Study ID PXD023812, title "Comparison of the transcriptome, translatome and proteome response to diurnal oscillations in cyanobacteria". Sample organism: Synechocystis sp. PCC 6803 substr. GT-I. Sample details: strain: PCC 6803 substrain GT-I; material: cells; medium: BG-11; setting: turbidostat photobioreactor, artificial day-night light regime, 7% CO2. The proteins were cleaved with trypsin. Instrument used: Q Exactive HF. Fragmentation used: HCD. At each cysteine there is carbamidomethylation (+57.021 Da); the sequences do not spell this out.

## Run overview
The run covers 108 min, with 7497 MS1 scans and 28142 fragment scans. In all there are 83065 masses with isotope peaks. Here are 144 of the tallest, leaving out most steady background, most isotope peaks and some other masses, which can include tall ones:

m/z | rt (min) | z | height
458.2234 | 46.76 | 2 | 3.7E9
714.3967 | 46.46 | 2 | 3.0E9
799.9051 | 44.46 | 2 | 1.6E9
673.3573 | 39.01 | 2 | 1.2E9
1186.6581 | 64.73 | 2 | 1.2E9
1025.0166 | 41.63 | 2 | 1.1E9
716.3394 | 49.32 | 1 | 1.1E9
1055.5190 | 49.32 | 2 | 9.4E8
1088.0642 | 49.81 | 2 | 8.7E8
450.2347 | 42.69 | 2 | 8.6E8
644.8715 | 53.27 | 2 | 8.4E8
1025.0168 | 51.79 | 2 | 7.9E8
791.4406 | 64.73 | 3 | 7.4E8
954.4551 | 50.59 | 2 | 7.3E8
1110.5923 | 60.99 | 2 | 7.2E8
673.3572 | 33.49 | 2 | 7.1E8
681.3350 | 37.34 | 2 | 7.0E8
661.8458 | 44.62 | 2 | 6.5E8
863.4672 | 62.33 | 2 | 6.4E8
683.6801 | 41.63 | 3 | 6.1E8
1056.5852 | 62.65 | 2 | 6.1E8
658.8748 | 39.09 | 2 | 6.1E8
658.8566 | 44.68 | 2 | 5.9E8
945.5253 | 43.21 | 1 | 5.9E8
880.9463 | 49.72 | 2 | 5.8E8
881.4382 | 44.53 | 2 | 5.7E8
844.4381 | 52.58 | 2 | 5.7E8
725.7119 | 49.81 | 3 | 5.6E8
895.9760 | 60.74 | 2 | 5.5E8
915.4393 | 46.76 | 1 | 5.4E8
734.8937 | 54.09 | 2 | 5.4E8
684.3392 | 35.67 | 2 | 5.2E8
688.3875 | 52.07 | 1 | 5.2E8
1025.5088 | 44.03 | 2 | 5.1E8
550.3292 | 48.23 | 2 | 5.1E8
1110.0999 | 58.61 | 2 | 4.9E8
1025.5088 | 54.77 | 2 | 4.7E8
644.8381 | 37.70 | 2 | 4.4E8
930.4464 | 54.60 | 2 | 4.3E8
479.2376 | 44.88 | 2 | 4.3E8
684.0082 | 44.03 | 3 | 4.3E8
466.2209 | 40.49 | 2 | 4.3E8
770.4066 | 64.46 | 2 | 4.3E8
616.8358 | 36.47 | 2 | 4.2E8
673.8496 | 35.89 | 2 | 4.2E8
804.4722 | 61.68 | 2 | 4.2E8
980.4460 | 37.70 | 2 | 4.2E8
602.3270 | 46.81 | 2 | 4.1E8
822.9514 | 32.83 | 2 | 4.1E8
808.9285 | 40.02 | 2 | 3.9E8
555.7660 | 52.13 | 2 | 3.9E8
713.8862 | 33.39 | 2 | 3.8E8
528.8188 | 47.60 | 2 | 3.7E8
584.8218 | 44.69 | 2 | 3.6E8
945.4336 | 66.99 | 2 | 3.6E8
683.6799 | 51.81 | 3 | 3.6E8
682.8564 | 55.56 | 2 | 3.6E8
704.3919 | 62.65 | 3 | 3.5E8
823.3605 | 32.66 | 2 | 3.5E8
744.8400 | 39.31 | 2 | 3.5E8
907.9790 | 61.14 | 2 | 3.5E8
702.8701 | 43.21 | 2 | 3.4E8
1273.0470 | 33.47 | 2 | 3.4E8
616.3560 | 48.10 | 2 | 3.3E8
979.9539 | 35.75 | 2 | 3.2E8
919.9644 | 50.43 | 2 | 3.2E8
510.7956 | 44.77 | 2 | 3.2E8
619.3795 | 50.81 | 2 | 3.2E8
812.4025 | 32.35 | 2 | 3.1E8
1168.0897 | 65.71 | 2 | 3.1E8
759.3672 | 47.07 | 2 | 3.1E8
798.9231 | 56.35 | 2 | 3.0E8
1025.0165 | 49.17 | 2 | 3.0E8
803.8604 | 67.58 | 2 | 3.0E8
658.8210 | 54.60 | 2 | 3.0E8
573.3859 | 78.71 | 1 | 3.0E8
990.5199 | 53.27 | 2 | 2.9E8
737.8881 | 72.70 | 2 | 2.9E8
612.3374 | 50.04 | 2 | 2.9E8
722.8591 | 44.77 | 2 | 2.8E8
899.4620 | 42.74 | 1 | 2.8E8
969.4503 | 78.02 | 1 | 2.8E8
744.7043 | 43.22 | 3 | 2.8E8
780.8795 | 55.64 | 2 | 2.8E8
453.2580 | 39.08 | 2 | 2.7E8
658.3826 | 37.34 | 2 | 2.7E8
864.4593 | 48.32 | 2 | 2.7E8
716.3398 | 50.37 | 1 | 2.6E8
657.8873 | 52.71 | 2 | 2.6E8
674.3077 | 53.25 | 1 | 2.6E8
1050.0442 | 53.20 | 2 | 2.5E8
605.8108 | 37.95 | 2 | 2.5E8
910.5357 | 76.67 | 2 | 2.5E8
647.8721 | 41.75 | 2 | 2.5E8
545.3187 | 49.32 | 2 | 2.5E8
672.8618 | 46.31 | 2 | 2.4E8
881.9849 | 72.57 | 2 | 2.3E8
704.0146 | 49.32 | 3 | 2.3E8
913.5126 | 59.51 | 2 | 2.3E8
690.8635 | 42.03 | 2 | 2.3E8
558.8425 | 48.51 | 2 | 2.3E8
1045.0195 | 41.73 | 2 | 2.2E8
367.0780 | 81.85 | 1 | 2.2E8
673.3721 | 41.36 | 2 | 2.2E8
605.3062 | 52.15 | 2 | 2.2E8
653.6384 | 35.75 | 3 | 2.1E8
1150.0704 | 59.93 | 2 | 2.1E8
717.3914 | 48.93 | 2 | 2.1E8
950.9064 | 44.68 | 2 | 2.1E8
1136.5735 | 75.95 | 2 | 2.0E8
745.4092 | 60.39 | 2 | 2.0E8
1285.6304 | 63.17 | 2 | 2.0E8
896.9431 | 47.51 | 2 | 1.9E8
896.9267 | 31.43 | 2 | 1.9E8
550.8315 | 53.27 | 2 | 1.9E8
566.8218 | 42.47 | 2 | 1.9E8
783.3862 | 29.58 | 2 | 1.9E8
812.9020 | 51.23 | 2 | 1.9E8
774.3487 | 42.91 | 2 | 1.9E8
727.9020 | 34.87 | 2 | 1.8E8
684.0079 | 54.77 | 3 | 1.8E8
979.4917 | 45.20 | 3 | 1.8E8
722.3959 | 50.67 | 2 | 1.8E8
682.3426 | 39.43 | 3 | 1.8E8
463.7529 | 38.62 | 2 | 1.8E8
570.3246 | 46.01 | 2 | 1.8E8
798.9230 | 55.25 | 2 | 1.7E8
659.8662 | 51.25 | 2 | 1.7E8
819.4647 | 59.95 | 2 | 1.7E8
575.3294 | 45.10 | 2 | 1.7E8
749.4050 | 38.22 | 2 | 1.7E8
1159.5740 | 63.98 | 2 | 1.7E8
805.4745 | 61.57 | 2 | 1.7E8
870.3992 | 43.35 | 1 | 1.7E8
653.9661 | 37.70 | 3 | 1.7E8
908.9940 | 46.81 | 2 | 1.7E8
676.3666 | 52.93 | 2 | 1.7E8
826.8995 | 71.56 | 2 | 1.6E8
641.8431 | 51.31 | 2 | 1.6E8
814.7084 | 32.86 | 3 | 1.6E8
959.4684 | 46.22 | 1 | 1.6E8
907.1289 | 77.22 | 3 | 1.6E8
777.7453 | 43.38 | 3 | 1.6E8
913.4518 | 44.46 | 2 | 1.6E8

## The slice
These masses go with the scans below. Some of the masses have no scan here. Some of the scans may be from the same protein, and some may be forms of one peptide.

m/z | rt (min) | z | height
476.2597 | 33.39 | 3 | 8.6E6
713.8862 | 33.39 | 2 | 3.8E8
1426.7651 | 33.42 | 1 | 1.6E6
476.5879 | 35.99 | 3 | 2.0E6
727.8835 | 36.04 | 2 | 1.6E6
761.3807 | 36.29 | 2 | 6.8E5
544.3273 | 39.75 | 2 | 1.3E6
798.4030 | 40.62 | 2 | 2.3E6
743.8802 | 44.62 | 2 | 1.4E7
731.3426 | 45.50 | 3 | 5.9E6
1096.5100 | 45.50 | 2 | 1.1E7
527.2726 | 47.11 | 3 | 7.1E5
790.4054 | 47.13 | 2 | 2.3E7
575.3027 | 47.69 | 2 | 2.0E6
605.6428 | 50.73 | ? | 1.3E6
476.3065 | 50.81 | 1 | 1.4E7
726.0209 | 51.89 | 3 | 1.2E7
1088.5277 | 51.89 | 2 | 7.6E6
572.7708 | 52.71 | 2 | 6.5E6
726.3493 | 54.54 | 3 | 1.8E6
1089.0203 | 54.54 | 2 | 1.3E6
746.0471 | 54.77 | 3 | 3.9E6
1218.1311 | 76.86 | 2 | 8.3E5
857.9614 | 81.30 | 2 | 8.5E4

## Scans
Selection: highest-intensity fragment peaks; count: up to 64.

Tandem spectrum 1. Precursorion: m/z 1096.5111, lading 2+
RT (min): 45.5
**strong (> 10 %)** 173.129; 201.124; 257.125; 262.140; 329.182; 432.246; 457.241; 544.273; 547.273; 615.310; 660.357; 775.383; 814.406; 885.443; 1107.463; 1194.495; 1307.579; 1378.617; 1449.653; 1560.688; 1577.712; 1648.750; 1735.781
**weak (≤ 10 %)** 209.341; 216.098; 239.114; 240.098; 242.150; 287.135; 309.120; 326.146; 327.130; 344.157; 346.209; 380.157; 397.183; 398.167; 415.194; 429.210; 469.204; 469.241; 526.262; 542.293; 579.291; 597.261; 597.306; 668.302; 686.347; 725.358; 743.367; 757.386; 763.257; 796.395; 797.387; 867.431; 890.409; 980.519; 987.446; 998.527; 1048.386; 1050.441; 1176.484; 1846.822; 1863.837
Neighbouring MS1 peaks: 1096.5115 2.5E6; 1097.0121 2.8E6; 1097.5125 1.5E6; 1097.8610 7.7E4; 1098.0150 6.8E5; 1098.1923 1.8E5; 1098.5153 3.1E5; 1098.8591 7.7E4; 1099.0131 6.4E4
Putative IDs:
- SLQQSAQAAISGCDDLDGLDK (confidence 0.99)
Source protein: Phenylalanine--tRNA ligase alpha subunit (pheS, Q55187)
Peak labels: a2 = 173.129 | b2 = 201.124 | internal QS = 216.098 | internal LQ = 242.150 | internal QQ = 257.125 | y2 = 262.140 | internal QSA = 287.135 | internal QQS-H2O = 326.146 | b3 = 329.182 | internal QQS = 344.157 | internal QQSA = 415.194 | y4 = 432.246 | b4 = 457.241 | b5-H2O = 526.262 | b5 = 544.273 | y5 = 547.273 | b6 = 615.310 | y6 = 660.357 | b7-H2O = 725.358 | b7 = 743.367 | y7 = 775.383 | b8-H2O = 796.395 | b8-NH3 = 797.387 | b8 = 814.406 | b9-H2O = 867.431 | b9 = 885.443 | y8 = 890.409 | b10-H2O = 980.519 | y19-H2O^2 = 987.446 | b10 = 998.527 | y9 = 1050.441 | y10 = 1107.463 | y11-H2O = 1176.484 | y11 = 1194.495 | y12 = 1307.579 | y13 = 1378.617 | y14 = 1449.653 | y15-NH3 = 1560.688 | y15 = 1577.712 | y16 = 1648.750 | y17 = 1735.781 | y18-NH3 = 1846.822 | y18 = 1863.837

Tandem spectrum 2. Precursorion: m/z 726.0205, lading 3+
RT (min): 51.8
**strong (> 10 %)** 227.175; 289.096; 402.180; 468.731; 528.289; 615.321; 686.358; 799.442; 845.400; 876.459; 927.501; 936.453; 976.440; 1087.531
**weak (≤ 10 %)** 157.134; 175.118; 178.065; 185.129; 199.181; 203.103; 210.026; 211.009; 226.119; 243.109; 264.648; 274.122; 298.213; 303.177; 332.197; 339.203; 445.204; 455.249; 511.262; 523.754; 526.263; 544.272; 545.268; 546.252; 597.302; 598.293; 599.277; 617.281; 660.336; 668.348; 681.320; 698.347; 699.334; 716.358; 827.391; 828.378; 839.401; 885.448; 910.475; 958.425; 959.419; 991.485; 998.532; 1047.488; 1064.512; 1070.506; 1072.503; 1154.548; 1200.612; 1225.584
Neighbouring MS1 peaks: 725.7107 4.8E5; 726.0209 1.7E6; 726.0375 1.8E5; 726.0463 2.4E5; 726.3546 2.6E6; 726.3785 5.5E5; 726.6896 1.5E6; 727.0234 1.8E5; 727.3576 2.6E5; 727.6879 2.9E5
Putative IDs:
- TTNQTAVEMICQLASPQQR (confidence 0.99)
Source protein: HrEpiB (sll0576, P74729)
Peak labels: internal LA-CO = 157.134 | y1 = 175.118 | internal LA = 185.129 | b2 = 203.103 | internal PQ = 226.119 | internal NQ = 243.109 | y4^2 = 264.648 | internal IC = 274.122 | internal CQ = 289.096 | y2 = 303.177 | internal ICQ = 402.180 | b4 = 445.204 | y8-H2O^2 = 455.249 | y4-NH3 = 511.262 | y4 = 528.289 | y9^2 = 544.272 | b5 = 546.252 | y5-NH3 = 598.293 | b6-H2O = 599.277 | y5 = 615.321 | y6-H2O = 668.348 | y6 = 686.358 | b7-H2O = 698.347 | b7-NH3 = 699.334 | b7 = 716.358 | y7 = 799.442 | b8-H2O = 827.391 | b8-NH3 = 828.378 | b8 = 845.400 | y8-NH3 = 910.475 | y8 = 927.501 | b9-H2O = 958.425 | b9-NH3 = 959.419 | b9 = 976.440 | y9-NH3 = 1070.506 | b10-NH3 = 1072.503 | y9 = 1087.531 | y10 = 1200.612
Probably co-isolated: LLAYDPFISQER, 2+, precursor 726.38. Ions: b2 = 227.175 | b3 = 298.213 | y7 = 876.459 | y8 = 991.485 | y9 = 1154.548 | y10 = 1225.584

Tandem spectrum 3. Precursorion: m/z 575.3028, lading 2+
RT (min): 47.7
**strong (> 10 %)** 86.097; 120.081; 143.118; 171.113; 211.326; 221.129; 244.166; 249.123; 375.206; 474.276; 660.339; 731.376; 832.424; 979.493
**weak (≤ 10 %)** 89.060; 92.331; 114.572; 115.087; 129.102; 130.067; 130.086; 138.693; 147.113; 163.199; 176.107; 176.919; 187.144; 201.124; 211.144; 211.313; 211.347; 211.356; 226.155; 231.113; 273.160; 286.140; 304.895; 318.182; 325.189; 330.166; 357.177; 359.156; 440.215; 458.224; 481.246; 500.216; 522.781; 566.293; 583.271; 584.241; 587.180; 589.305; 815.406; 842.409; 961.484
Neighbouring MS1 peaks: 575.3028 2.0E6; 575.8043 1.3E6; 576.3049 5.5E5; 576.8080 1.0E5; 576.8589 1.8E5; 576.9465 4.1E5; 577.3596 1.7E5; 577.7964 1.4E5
Putative IDs:
- GLFTAADVMPK (confidence 0.99)
Source protein: (S)-8-amino-7-oxononanoate synthase BioU (bioU, Q55650)
Peak labels: imm. L/I = 86.097 | imm. F = 120.081 | y1-H2O = 129.102 | y1-NH3 = 130.086 | a2 = 143.118 | y1 = 147.113 | b2 = 171.113 | internal FT-CO = 221.129 | y2-H2O = 226.155 | internal FT-H2O = 231.113 | y2 = 244.166 | internal FT = 249.123 | internal ADV = 286.140 | b3 = 318.182 | internal AADV = 357.177 | internal TAAD = 359.156 | y3 = 375.206 | y4 = 474.276 | y9-H2O^2 = 481.246 | precursor-H2O^2 = 566.293 | y5 = 589.305 | y6 = 660.339 | y7 = 731.376 | y8 = 832.424 | y9-H2O = 961.484 | y9 = 979.493

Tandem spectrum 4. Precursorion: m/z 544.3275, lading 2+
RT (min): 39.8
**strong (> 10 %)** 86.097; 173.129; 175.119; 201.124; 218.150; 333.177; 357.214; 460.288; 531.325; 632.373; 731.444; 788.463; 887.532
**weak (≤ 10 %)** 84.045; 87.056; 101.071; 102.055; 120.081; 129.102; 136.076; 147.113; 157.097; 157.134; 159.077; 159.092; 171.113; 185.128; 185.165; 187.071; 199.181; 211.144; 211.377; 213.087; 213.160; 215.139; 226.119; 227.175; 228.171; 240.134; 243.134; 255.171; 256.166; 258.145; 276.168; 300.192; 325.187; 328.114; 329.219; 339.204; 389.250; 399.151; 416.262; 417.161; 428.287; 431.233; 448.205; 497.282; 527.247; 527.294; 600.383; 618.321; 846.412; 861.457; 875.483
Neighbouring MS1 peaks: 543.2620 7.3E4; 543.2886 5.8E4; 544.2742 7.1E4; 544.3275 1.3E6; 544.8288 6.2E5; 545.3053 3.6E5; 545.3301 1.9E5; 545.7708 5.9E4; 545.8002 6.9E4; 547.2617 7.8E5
Putative IDs:
- SIVGVTAAITR (confidence 0.99)
Source protein: Slr1928 protein (slr1928, P74480)
Peak labels: imm. L/I = 86.097 | internal VG-CO = 129.102 | internal VG = 157.097 | internal AI-CO = 157.134 | a2 = 173.129 | y1 = 175.119 | internal AI = 185.128 | internal IV-CO = 185.165 | b2 = 201.124 | internal IV = 213.160 | internal IT = 215.139 | internal GVT-H2O = 240.134 | internal VGV = 256.166 | internal GVT = 258.145 | y2 = 276.168 | b3 = 300.192 | a4 = 329.219 | b4-H2O = 339.204 | b4 = 357.214 | y3 = 389.250 | y4 = 460.288 | y5 = 531.325 | y6 = 632.373 | y7 = 731.444 | y8 = 788.463 | y9 = 887.532

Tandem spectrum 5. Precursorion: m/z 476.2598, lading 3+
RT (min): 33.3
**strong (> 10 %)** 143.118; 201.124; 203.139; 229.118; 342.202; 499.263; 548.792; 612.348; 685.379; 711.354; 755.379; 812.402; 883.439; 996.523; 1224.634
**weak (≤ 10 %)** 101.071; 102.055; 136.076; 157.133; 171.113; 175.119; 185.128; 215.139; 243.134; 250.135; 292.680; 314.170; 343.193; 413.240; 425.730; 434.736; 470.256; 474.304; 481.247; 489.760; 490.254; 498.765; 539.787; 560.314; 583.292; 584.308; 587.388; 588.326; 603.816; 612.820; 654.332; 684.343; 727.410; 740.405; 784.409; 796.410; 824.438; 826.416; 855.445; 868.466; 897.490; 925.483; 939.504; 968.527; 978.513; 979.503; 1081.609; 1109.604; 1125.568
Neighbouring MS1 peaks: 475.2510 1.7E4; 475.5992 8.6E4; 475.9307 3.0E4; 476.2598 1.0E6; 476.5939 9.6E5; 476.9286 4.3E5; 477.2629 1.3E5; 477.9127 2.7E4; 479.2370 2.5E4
Putative IDs:
- VELATGRPGTNAGLA (confidence 0.99)
Source protein: Phycobilisome 7.8 kDa linker polypeptide, allophycocyanin-associated, core (apcC, Q01950)
Peak labels: imm. E = 102.055 | internal GL-CO = 143.118 | internal GL = 171.113 | y2-H2O = 185.128 | a2 = 201.124 | y2 = 203.139 | internal EL-CO = 215.139 | b2 = 229.118 | internal EL = 243.134 | internal ELA = 314.170 | b3 = 342.202 | b4 = 413.240 | precursor-H2O^3 = 470.256 | y11-H2O^2 = 498.765 | b11-H2O^2 = 539.787 | b11^2 = 548.792 | b12^2 = 584.308 | b13-H2O^2 = 603.816 | b13^2 = 612.820 | b7 = 727.410 | y11-H2O = 996.523 | b13 = 1224.634

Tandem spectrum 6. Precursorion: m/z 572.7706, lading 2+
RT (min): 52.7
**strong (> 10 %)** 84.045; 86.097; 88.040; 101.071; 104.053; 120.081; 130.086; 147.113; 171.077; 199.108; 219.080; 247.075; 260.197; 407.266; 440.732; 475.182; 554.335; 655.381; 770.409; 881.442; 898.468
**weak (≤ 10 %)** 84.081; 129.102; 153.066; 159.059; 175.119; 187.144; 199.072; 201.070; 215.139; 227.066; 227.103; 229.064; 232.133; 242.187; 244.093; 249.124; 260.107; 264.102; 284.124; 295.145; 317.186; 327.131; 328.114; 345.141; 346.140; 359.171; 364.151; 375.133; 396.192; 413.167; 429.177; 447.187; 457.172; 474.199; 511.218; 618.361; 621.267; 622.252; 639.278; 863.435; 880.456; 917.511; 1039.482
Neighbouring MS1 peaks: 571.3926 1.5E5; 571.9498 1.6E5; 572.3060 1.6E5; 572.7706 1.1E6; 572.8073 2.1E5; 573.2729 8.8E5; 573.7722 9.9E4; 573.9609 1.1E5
Putative IDs:
- DMQDTFFLK (confidence 0.99)
Source protein: Phenylalanine--tRNA ligase alpha subunit (pheS, Q55187)
Peak labels: imm. Q-NH3 = 84.045 | imm. K-NH3 = 84.081 | imm. L/I = 86.097 | a1 = 88.040 | imm. Q = 101.071 | imm. M = 104.053 | imm. F = 120.081 | y1-H2O = 129.102 | y1-NH3 = 130.086 | y1 = 147.113 | a2 = 219.080 | b2-H2O = 229.064 | y2-H2O = 242.187 | internal QD = 244.093 | b2 = 247.075 | internal TF = 249.124 | internal MQ = 260.107 | y2 = 260.197 | internal FF = 295.145 | internal QDT-H2O = 327.131 | internal QDT = 345.141 | internal DTF-H2O = 346.140 | internal DTF = 364.151 | b3 = 375.133 | internal TFF = 396.192 | y3 = 407.266 | y7-H2O^2 = 440.732 | internal DTFF = 511.218 | y4 = 554.335 | y5 = 655.381 | y6 = 770.409 | y7-H2O = 880.456 | y7-NH3 = 881.442 | y7 = 898.468

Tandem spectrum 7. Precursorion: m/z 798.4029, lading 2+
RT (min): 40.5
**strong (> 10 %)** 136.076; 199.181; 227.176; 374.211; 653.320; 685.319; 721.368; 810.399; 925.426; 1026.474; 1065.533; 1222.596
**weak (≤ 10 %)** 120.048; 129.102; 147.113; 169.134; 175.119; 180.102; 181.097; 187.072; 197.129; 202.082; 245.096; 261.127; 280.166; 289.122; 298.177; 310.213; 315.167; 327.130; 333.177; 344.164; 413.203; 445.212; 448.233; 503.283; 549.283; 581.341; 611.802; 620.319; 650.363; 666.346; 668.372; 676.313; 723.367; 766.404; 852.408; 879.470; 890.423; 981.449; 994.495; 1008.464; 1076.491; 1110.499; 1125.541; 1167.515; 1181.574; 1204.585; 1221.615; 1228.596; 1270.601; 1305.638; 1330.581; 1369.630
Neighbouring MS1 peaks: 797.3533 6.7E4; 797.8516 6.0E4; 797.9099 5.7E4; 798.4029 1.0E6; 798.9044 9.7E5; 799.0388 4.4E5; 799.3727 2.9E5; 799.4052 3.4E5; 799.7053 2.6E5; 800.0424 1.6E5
Putative IDs:
- ILM(+15.99)PVTN(+0.98)SGYGIGEK (confidence 0.99)
Source protein: HrEpiB (sll0576, P74729)
Peak labels: y1-H2O = 129.102 | imm. Y = 136.076 | y1 = 147.113 | internal PV-CO = 169.134 | internal GE = 187.072 | internal PV = 197.129 | a2 = 199.181 | b2 = 227.176 | internal M(+15.99)P = 245.096 | internal LM(+15.99) = 261.127 | internal PVT-H2O = 280.166 | internal PVT = 298.177 | b3-CH4SO = 310.213 | y3-H2O = 315.167 | y3 = 333.177 | internal M(+15.99)PV = 344.164 | b3 = 374.211 | internal PVTN(+0.98) = 413.203 | internal M(+15.99)PVT = 445.212 | y5 = 503.283 | y12^2 = 611.802 | y13-CH4SO^2 = 653.320 | y6 = 666.346 | y13-H2O^2 = 676.313 | y13^2 = 685.319 | y7 = 723.367 | precursor-CH4SO^2 = 766.404 | y8 = 810.399 | y9 = 925.426 | y10-H2O = 1008.464 | y10 = 1026.474 | b10-NH3 = 1076.491 | y11 = 1125.541 | y12-H2O = 1204.585 | y12 = 1222.596 | y13-CH4SO = 1305.638 | y13 = 1369.630

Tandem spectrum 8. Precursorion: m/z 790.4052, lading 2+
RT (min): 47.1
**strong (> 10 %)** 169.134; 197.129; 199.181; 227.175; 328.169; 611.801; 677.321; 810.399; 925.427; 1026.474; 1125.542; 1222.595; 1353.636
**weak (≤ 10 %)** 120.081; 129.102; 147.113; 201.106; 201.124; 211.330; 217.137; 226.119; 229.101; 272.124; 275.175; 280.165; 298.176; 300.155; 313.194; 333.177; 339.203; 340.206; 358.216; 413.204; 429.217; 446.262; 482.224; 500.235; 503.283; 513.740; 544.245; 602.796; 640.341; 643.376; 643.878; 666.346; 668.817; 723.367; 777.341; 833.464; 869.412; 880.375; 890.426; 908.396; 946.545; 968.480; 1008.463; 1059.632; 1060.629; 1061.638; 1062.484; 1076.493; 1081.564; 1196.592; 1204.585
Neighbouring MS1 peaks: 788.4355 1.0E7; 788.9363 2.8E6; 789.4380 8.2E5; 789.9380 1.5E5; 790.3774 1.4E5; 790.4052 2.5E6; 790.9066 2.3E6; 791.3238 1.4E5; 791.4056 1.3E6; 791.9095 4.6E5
Against scan 7, the neutral mass is about 16.00 Da lighter. Shared peaks include scan 7's y6, y7, y8, y9, y10, y11, y12 and y12^2. Moved by the same mass, divided by the ion's charge: scan 7's b3 to 358.216, y13 to 1353.636, y13^2 to 677.321.
Putative IDs:
- ILMPVTN(+0.98)SGYGIGEK (confidence 0.99)
Source protein: HrEpiB (sll0576, P74729)
Peak labels: y1-H2O = 129.102 | y1 = 147.113 | internal PV-CO = 169.134 | internal PV = 197.129 | a2 = 199.181 | internal MP-CO = 201.106 | internal VT = 201.124 | b2 = 227.175 | internal MP = 229.101 | internal PVT-H2O = 280.165 | internal PVT = 298.176 | internal IGE = 300.155 | internal MPV = 328.169 | y3 = 333.177 | b3-H2O = 340.206 | b3 = 358.216 | internal PVTN(+0.98) = 413.204 | internal MPVT = 429.217 | y4 = 446.262 | internal PVTN(+0.98)S = 500.235 | y5 = 503.283 | y10^2 = 513.740 | y12-H2O^2 = 602.796 | y12^2 = 611.801 | y6 = 666.346 | y13^2 = 677.321 | y7 = 723.367 | y8 = 810.399 | y9-NH3 = 908.396 | y9 = 925.427 | y10-H2O = 1008.463 | y10 = 1026.474 | y11 = 1125.542 | y12-H2O = 1204.585 | y12 = 1222.595 | y13 = 1353.636

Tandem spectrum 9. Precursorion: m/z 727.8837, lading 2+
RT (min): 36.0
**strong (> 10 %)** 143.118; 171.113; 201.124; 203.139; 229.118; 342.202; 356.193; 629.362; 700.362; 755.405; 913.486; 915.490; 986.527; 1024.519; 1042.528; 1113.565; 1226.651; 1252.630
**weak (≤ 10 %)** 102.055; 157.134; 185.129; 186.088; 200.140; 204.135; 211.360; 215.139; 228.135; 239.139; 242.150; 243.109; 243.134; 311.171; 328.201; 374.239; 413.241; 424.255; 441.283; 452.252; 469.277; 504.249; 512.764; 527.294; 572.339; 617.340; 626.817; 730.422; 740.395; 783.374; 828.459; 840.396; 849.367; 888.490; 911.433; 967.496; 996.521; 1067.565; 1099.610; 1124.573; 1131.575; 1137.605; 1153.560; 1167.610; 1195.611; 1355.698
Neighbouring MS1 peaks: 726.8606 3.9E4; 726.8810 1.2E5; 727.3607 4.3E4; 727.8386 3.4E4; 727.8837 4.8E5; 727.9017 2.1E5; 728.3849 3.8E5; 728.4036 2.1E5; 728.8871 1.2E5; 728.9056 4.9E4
Compared with scan 5, the neutral mass is about 28.00 Da heavier. Recurring here: that scan's b2, b3, b4 and y2. Moved by the same mass, divided by the ion's charge: that scan's b7 to 755.405, b13 to 1252.630, b13^2 to 626.817.
Putative IDs:
- VELAT(+27.99)GRPGTNAGLA (confidence 0.90)
Source protein: Phycobilisome 7.8 kDa linker polypeptide, allophycocyanin-associated, core (apcC, Q01950)
Peak labels: imm. E = 102.055 | internal GL-CO = 143.118 | internal GL = 171.113 | y2-H2O = 185.129 | internal NA = 186.088 | a2 = 201.124 | y2 = 203.139 | internal EL-CO = 215.139 | b2 = 229.118 | y3-H2O = 242.150 | internal NAG = 243.109 | internal EL = 243.134 | b3 = 342.202 | internal NAGL = 356.193 | b4 = 413.241 | y11-H2O^2 = 512.764 | b13^2 = 626.817 | y8 = 700.362 | b7 = 755.405 | y10 = 913.486 | y11-H2O = 1024.519 | y11 = 1042.528 | y12 = 1113.565 | b11 = 1124.573 | a12 = 1167.610 | b12 = 1195.611 | y13 = 1226.651 | b13 = 1252.630 | y14 = 1355.698

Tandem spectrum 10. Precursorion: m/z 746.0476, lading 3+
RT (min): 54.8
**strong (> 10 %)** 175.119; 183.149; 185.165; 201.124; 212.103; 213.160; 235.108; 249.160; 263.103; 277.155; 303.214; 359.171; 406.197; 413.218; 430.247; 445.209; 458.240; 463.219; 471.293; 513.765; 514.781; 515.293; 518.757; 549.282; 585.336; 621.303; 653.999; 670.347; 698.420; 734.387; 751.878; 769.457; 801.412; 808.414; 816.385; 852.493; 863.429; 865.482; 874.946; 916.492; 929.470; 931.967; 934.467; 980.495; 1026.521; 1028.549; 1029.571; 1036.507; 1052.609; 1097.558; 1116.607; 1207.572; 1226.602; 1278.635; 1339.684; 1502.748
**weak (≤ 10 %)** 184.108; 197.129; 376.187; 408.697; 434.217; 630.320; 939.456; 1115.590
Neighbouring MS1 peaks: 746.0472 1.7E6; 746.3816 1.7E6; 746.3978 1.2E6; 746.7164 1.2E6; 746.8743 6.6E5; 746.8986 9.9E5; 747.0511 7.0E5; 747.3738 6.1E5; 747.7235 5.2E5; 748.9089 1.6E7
Putative IDs:
- YLPNFVYLEAPIGEDPDKR (confidence 0.99)
Source protein: HrEpiB (sll0576, P74729)
Peak labels: y1 = 175.119 | internal PN-CO = 184.108 | internal PN = 212.103 | a2 = 249.160 | b2 = 277.155 | y2 = 303.214 | internal PNF = 359.171 | internal YLE = 406.197 | y7^2 = 408.697 | internal PNFV = 458.240 | y9^2 = 513.765 | y4 = 515.293 | y10^2 = 549.282 | internal PNFVY = 621.303 | y5 = 630.320 | y17^3 = 653.999 | y12^2 = 670.347 | b6 = 734.387 | y13^2 = 751.878 | y14^2 = 801.412 | y7 = 816.385 | y15^2 = 874.946 | y8 = 929.470 | y16^2 = 931.967 | y17^2 = 980.495 | y9 = 1026.521 | y10 = 1097.558 | y11 = 1226.602 | y12 = 1339.684 | y13 = 1502.748
Probably co-isolated: LTAGNPMNFLGMAR, 2+, precursor 746.87. Ions: y4 = 434.217 | y7 = 808.414 | y8 = 939.456 | y9 = 1036.507 | y11 = 1207.572

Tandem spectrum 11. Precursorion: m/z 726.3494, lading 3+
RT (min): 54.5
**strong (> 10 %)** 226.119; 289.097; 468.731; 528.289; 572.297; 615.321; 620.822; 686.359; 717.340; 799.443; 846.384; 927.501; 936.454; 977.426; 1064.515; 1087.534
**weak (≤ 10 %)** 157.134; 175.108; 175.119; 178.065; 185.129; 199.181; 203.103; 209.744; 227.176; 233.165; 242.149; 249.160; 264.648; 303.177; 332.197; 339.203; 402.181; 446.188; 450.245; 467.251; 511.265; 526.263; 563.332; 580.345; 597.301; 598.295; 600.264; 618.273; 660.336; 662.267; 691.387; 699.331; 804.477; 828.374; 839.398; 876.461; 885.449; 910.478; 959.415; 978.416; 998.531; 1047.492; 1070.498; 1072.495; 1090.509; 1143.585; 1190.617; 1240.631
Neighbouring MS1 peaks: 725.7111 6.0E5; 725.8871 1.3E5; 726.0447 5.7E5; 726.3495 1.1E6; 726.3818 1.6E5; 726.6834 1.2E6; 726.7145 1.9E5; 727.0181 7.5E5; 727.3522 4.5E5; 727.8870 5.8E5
Relative to scan 2, the neutral mass is about 0.99 Da heavier. Shared peaks include scan 2's y2, y4, y4^2, y5, y6, y7, y8 and y9. Shifted by that mass: scan 2's b4 to 446.188, b7 to 717.340, b8 to 846.384, b9 to 977.426.
Putative IDs:
- TTN(+0.98)QTAVEMICQLASPQQR (confidence 0.80)
- TTNQ(+0.98)TAVEMICQLASPQQR (confidence 0.20)
Localization is not certain.
Source protein: HrEpiB (sll0576, P74729)
Peak labels (best match): internal LA-CO = 157.134 | a2 = 175.108 | y1 = 175.119 | internal LA = 185.129 | b2 = 203.103 | internal PQ = 226.119 | internal QL = 242.149 | y4^2 = 264.648 | internal CQ = 289.097 | y2 = 303.177 | internal ICQ = 402.181 | b4 = 446.188 | y4-NH3 = 511.265 | y4 = 528.289 | y5-NH3 = 598.295 | b6-H2O = 600.264 | y5 = 615.321 | b6 = 618.273 | y6 = 686.359 | b7-H2O = 699.331 | b7 = 717.340 | y7 = 799.443 | b8-H2O = 828.374 | b8 = 846.384 | y8-NH3 = 910.478 | y8 = 927.501 | b9-H2O = 959.415 | b9 = 977.426 | y9-NH3 = 1070.498 | b10-H2O = 1072.495 | y9 = 1087.534 | b10 = 1090.509

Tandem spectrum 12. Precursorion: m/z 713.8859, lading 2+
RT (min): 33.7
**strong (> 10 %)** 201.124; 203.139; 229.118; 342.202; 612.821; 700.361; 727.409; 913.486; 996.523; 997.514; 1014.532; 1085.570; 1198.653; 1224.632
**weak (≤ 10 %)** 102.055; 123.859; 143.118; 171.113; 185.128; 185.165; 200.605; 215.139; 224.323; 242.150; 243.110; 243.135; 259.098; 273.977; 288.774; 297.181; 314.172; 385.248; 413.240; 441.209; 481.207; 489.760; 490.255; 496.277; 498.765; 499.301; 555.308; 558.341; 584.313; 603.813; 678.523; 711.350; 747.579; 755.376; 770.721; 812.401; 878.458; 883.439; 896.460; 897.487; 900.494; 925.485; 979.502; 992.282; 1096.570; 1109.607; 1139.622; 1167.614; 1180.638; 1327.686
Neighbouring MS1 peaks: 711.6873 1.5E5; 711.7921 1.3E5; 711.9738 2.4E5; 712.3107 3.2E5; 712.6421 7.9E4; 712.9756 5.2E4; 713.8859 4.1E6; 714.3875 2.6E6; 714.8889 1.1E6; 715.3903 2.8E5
Same neutral mass as scan 5, at another charge and at about the same time. Shared peaks include scan 5's b2, b3, b4, b7, b12^2, b13, b13^2 and y2.
Putative IDs:
- VELATGRPGTNAGLA (confidence 0.99)
Source protein: Phycobilisome 7.8 kDa linker polypeptide, allophycocyanin-associated, core (apcC, Q01950)
Peak labels: imm. E = 102.055 | internal GL-CO = 143.118 | internal GL = 171.113 | y2-H2O = 185.128 | a2 = 201.124 | y2 = 203.139 | internal EL-CO = 215.139 | b2 = 229.118 | y3-H2O = 242.150 | internal NAG = 243.110 | internal EL = 243.135 | internal ELA = 314.172 | b3 = 342.202 | a4 = 385.248 | b4 = 413.240 | internal PGTNA = 441.209 | b5-H2O = 496.277 | y11-H2O^2 = 498.765 | b12^2 = 584.313 | b13-H2O^2 = 603.813 | b13^2 = 612.821 | y8 = 700.361 | b7 = 727.409 | y10-NH3 = 896.460 | y10 = 913.486 | y11-H2O = 996.523 | y11-NH3 = 997.514 | y11 = 1014.532 | y12 = 1085.570 | b11 = 1096.570 | a12 = 1139.622 | b12 = 1167.614 | y13-H2O = 1180.638 | y13 = 1198.653 | b13 = 1224.632 | y14 = 1327.686

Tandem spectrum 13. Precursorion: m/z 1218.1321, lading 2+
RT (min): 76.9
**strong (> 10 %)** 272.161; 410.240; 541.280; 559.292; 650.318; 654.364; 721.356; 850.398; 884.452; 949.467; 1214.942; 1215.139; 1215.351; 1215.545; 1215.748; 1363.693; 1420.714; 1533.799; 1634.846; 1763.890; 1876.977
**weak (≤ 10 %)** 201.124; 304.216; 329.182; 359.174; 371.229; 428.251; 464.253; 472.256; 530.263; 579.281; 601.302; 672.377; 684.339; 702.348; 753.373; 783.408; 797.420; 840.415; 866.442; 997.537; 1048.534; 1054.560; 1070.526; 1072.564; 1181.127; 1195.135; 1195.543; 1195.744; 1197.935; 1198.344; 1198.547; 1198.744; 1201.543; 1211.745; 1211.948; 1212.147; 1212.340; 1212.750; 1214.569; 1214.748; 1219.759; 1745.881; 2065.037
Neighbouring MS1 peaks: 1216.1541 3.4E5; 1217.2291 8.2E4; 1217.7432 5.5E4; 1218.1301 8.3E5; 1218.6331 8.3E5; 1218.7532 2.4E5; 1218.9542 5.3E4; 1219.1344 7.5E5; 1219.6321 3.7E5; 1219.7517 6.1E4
Putative IDs:
- SIAVGMIETLGFPAVVEAADSMVK (confidence 0.99)
Source protein: Carboxysome shell protein CcmK1 (ccmK1, P72760)
Peak labels: b2 = 201.124 | b3 = 272.161 | internal AVGM = 359.174 | b4 = 371.229 | b5-H2O = 410.240 | b5 = 428.251 | y4 = 464.253 | b6-H2O = 541.280 | b6 = 559.292 | y5 = 579.281 | y6 = 650.318 | b7-H2O = 654.364 | b7 = 672.377 | y14-NH3^2 = 702.348 | y7 = 721.356 | b8-H2O = 783.408 | y8 = 850.398 | b9-H2O = 884.452 | y9 = 949.467 | b10-H2O = 997.537 | y10 = 1048.534 | b11-H2O = 1054.560 | b11 = 1072.564 | y13 = 1363.693 | y14 = 1420.714 | y15 = 1533.799 | y16 = 1634.846 | y17-H2O = 1745.881 | y17 = 1763.890 | y18 = 1876.977 | y20 = 2065.037

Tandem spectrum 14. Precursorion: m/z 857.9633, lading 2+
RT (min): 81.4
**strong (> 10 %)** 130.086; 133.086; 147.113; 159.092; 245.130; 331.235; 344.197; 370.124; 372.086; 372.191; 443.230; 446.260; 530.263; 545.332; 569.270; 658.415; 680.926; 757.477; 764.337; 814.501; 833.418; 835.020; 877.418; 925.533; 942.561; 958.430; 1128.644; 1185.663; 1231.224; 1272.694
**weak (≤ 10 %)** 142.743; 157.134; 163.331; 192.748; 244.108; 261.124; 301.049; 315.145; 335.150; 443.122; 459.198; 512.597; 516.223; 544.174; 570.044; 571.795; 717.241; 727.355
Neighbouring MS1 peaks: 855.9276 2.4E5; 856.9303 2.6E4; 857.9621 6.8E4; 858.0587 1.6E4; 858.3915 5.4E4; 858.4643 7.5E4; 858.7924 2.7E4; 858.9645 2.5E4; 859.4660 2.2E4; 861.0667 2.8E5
Putative IDs:
- (-17.03)-QFIASGWQGVLVDALK (confidence 0.99)
Source protein: (S)-8-amino-7-oxononanoate synthase BioU (bioU, Q55650)
Peak labels: y1-NH3 = 130.086 | y1 = 147.113 | imm. W = 159.092 | internal GW = 244.108 | internal WQ = 315.145 | y3 = 331.235 | a3 = 344.197 | b3 = 372.191 | b4 = 443.230 | y4 = 446.260 | internal SGWQ = 459.198 | b5 = 530.263 | y5 = 545.332 | b6-H2O = 569.270 | y6 = 658.415 | y7 = 757.477 | y8 = 814.501 | y9-NH3 = 925.533 | y9 = 942.561 | b9 = 958.430 | y10 = 1128.644 | y11 = 1185.663 | y12 = 1272.694

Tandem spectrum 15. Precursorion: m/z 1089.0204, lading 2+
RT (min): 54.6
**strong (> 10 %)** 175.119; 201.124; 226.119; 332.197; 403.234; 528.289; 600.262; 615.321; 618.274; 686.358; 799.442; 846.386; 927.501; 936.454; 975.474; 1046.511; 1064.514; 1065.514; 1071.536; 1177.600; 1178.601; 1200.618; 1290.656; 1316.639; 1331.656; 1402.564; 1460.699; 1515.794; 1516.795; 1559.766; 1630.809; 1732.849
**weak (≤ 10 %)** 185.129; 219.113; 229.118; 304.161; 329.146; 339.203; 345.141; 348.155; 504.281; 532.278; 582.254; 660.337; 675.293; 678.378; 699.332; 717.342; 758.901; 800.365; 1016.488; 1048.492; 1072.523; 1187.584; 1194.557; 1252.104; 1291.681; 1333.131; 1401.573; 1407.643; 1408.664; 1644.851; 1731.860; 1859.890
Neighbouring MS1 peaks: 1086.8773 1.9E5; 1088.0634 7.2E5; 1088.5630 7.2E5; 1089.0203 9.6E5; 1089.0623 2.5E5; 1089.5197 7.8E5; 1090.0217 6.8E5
Relative to scan 2, the neutral mass is about 0.99 Da heavier. The peaks in common include scan 2's y1, y4, y5, y6, y7, y8 and y10. Shifted by that mass: scan 2's b7 to 717.342, b8 to 846.386.
Putative IDs:
- TTN(+0.98)QTAVEMICQLASPQQR (confidence 0.85)
- TTNQ(+0.98)TAVEMICQLASPQQR (confidence 0.10)
Localization is not certain.
Source protein: HrEpiB (sll0576, P74729)
Peak labels (best match): y1 = 175.119 | internal LA = 185.129 | internal VE-CO = 201.124 | internal PQ = 226.119 | internal VE = 229.118 | internal TN(+0.98)Q = 345.141 | y4 = 528.289 | b6-H2O = 600.262 | y5 = 615.321 | b6 = 618.274 | y6 = 686.358 | b7-H2O = 699.332 | b7 = 717.342 | y7 = 799.442 | b8 = 846.386 | y8 = 927.501 | y10 = 1200.618 | y11 = 1331.656 | y12 = 1460.699 | y13 = 1559.766 | y14 = 1630.809 | y15 = 1731.860 | y15 13C = 1732.849

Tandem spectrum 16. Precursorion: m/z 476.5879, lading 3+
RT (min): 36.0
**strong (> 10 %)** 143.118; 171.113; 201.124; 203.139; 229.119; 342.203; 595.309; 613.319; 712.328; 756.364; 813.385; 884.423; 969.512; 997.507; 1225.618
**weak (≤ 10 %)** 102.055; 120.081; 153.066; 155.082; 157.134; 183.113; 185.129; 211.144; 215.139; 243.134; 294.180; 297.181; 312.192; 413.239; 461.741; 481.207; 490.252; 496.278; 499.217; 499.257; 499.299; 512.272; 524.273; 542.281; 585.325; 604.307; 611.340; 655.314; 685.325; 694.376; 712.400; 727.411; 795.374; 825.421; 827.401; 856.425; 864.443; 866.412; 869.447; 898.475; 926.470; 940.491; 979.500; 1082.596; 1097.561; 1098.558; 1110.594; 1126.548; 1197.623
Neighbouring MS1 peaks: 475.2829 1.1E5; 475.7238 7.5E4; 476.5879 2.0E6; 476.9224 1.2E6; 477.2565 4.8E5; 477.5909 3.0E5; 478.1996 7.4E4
Against scan 5, this peptide measures about 0.98 Da heavier. Shared peaks include scan 5's b2, b3, b4, b7 and y2. Shifted by that mass, divided by the ion's charge: scan 5's b13 to 1225.618, b13^2 to 613.319.
Putative IDs:
- VELATGRPGTN(+0.98)AGLA (confidence 0.80)
Source protein: Phycobilisome 7.8 kDa linker polypeptide, allophycocyanin-associated, core (apcC, Q01950), if the peptide is right
Peak labels: imm. E = 102.055 | internal GL-CO = 143.118 | internal PG = 155.082 | internal GL = 171.113 | y2-H2O = 185.129 | a2 = 201.124 | y2 = 203.139 | internal EL-CO = 215.139 | b2 = 229.119 | internal EL = 243.134 | b3 = 342.203 | b4 = 413.239 | b5-H2O = 496.278 | internal PGTN(+0.98)AG = 499.217 | y11-H2O^2 = 499.257 | b13-H2O^2 = 604.307 | b13^2 = 613.319 | b7 = 727.411 | y11-H2O = 997.507 | b11 = 1097.561 | b11 13C = 1098.558 | a13 = 1197.623 | b13 = 1225.618

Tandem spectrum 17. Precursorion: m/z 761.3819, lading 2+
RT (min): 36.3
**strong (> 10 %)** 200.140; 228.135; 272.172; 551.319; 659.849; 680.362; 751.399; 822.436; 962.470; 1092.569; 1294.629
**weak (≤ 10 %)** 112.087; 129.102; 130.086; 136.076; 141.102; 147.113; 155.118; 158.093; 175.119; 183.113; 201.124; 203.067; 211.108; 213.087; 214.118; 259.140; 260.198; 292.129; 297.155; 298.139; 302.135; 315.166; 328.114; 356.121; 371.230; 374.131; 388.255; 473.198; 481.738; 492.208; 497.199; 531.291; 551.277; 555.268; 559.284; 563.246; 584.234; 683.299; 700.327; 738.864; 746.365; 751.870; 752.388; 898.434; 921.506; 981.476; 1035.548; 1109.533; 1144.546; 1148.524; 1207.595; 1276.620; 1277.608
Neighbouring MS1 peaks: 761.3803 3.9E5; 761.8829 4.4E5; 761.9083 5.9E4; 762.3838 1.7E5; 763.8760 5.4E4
Putative IDs:
- NISDGNVAAEYQIK (confidence 0.99)
Source protein: Uncharacterized transporter sll0640 (sll0640, P72958)
Peak labels: y1-H2O = 129.102 | y1-NH3 = 130.086 | imm. Y = 136.076 | y1 = 147.113 | internal IS-H2O = 183.113 | a2 = 200.140 | internal IS = 201.124 | internal SD = 203.067 | b2-NH3 = 211.108 | internal NV = 214.118 | b2 = 228.135 | y2 = 260.198 | internal YQ = 292.129 | b3-H2O = 297.155 | b3-NH3 = 298.139 | b3 = 315.166 | y3-NH3 = 371.230 | internal SDGN = 374.131 | y3 = 388.255 | internal AEYQ = 492.208 | y4 = 551.319 | b6-NH3 = 584.234 | y5 = 680.362 | b7-NH3 = 683.299 | b7 = 700.327 | y6 = 751.399 | y7 = 822.436 | y8 = 921.506 | y9 = 1035.548 | y10 = 1092.569 | y11 = 1207.595 | y12-H2O = 1276.620 | y12-NH3 = 1277.608 | y12 = 1294.629

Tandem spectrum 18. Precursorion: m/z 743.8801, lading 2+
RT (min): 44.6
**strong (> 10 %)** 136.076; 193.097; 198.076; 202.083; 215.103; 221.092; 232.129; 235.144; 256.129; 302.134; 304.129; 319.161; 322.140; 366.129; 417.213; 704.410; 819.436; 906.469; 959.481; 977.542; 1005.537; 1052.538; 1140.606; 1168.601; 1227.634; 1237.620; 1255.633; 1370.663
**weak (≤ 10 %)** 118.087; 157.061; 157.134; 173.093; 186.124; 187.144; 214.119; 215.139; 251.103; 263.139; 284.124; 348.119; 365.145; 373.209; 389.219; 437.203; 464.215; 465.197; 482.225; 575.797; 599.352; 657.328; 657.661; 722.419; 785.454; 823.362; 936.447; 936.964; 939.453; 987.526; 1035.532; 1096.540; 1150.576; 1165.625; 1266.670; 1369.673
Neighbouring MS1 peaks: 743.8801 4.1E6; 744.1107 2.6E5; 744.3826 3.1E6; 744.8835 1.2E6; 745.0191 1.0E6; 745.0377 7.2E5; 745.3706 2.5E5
Putative IDs:
- GYTILRN(+0.98)SVYSNV (confidence 0.99)
Source protein: HrEpiB (sll0576, P74729)
Peak labels: y1 = 118.087 | imm. Y = 136.076 | internal TI-CO = 187.144 | a2 = 193.097 | internal SN = 202.083 | y2-H2O = 214.119 | y2-NH3 = 215.103 | internal TI = 215.139 | b2 = 221.092 | y2 = 232.129 | internal VY-CO = 235.144 | internal YS = 251.103 | internal VY = 263.139 | y3-NH3 = 302.134 | b3-H2O = 304.129 | y3 = 319.161 | b3 = 322.140 | internal YSN = 365.145 | b4-H2O = 417.213 | internal SVYS = 437.203 | y4-H2O = 464.215 | y4-NH3 = 465.197 | y4 = 482.225 | b10-H2O^2 = 575.797 | b6 = 704.410 | b7 = 819.436 | b8 = 906.469 | y8 = 939.453 | a9 = 977.542 | b9-H2O = 987.526 | b9 = 1005.537 | y9 = 1052.538 | a10 = 1140.606 | y10 = 1165.625 | b10 = 1168.601 | a11 = 1227.634 | b11-H2O = 1237.620 | b11 = 1255.633 | y11 = 1266.670 | b12 = 1369.673

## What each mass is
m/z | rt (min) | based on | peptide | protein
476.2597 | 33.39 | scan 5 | VELATGRPGTNAGLA | apcC
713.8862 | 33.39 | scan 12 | VELATGRPGTNAGLA | apcC
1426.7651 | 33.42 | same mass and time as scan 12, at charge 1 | VELATGRPGTNAGLA | apcC
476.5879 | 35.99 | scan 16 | VELATGRPGTN(+0.98)AGLA (uncertain) | apcC, if the peptide is right
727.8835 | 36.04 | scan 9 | VELAT(+27.99)GRPGTNAGLA | apcC
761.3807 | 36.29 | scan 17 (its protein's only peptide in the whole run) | NISDGNVAAEYQIK | sll0640 (rests on one peptide)
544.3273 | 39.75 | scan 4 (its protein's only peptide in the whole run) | SIVGVTAAITR | Slr1928 protein (P74480) (rests on one peptide)
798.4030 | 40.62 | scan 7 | ILM(+15.99)PVTN(+0.98)SGYGIGEK | HrEpiB (P74729)
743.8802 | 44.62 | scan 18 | GYTILRN(+0.98)SVYSNV | HrEpiB (P74729)
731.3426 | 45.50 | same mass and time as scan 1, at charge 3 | SLQQSAQAAISGCDDLDGLDK | pheS
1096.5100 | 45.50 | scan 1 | SLQQSAQAAISGCDDLDGLDK | pheS
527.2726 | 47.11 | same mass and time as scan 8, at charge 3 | ILMPVTN(+0.98)SGYGIGEK | HrEpiB (P74729)
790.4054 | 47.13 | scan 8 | ILMPVTN(+0.98)SGYGIGEK | HrEpiB (P74729)
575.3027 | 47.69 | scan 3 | GLFTAADVMPK | bioU
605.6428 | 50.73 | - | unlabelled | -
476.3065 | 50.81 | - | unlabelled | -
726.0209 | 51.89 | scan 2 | TTNQTAVEMICQLASPQQR | HrEpiB (P74729)
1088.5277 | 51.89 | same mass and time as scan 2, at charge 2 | TTNQTAVEMICQLASPQQR | HrEpiB (P74729)
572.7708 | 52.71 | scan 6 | DMQDTFFLK | pheS
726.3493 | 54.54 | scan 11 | TTN(+0.98)QTAVEMICQLASPQQR (site uncertain) | HrEpiB (P74729)
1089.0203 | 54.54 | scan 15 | TTN(+0.98)QTAVEMICQLASPQQR (site uncertain) | HrEpiB (P74729)
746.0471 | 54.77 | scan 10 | YLPNFVYLEAPIGEDPDKR | HrEpiB (P74729)
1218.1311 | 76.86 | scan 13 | SIAVGMIETLGFPAVVEAADSMVK | ccmK1
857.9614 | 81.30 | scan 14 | (-17.03)-QFIASGWQGVLVDALK | bioU

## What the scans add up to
- Scans 1 and 6: 2 peptides of Phenylalanine--tRNA ligase alpha subunit (pheS, Q55187). These scans cover residues 11-31 and 158-166 of its 331 residues.
- Scans 2, 7, 8, 10, 11, 15 and 18: 4 peptides of HrEpiB (sll0576, P74729). These scans cover residues 95-128, 252-270 and 300-312 of its 312 residues.
- Scans 3 and 14: 2 peptides of (S)-8-amino-7-oxononanoate synthase BioU (bioU, Q55650). These scans cover residues 109-124 and 318-328 of its 331 residues.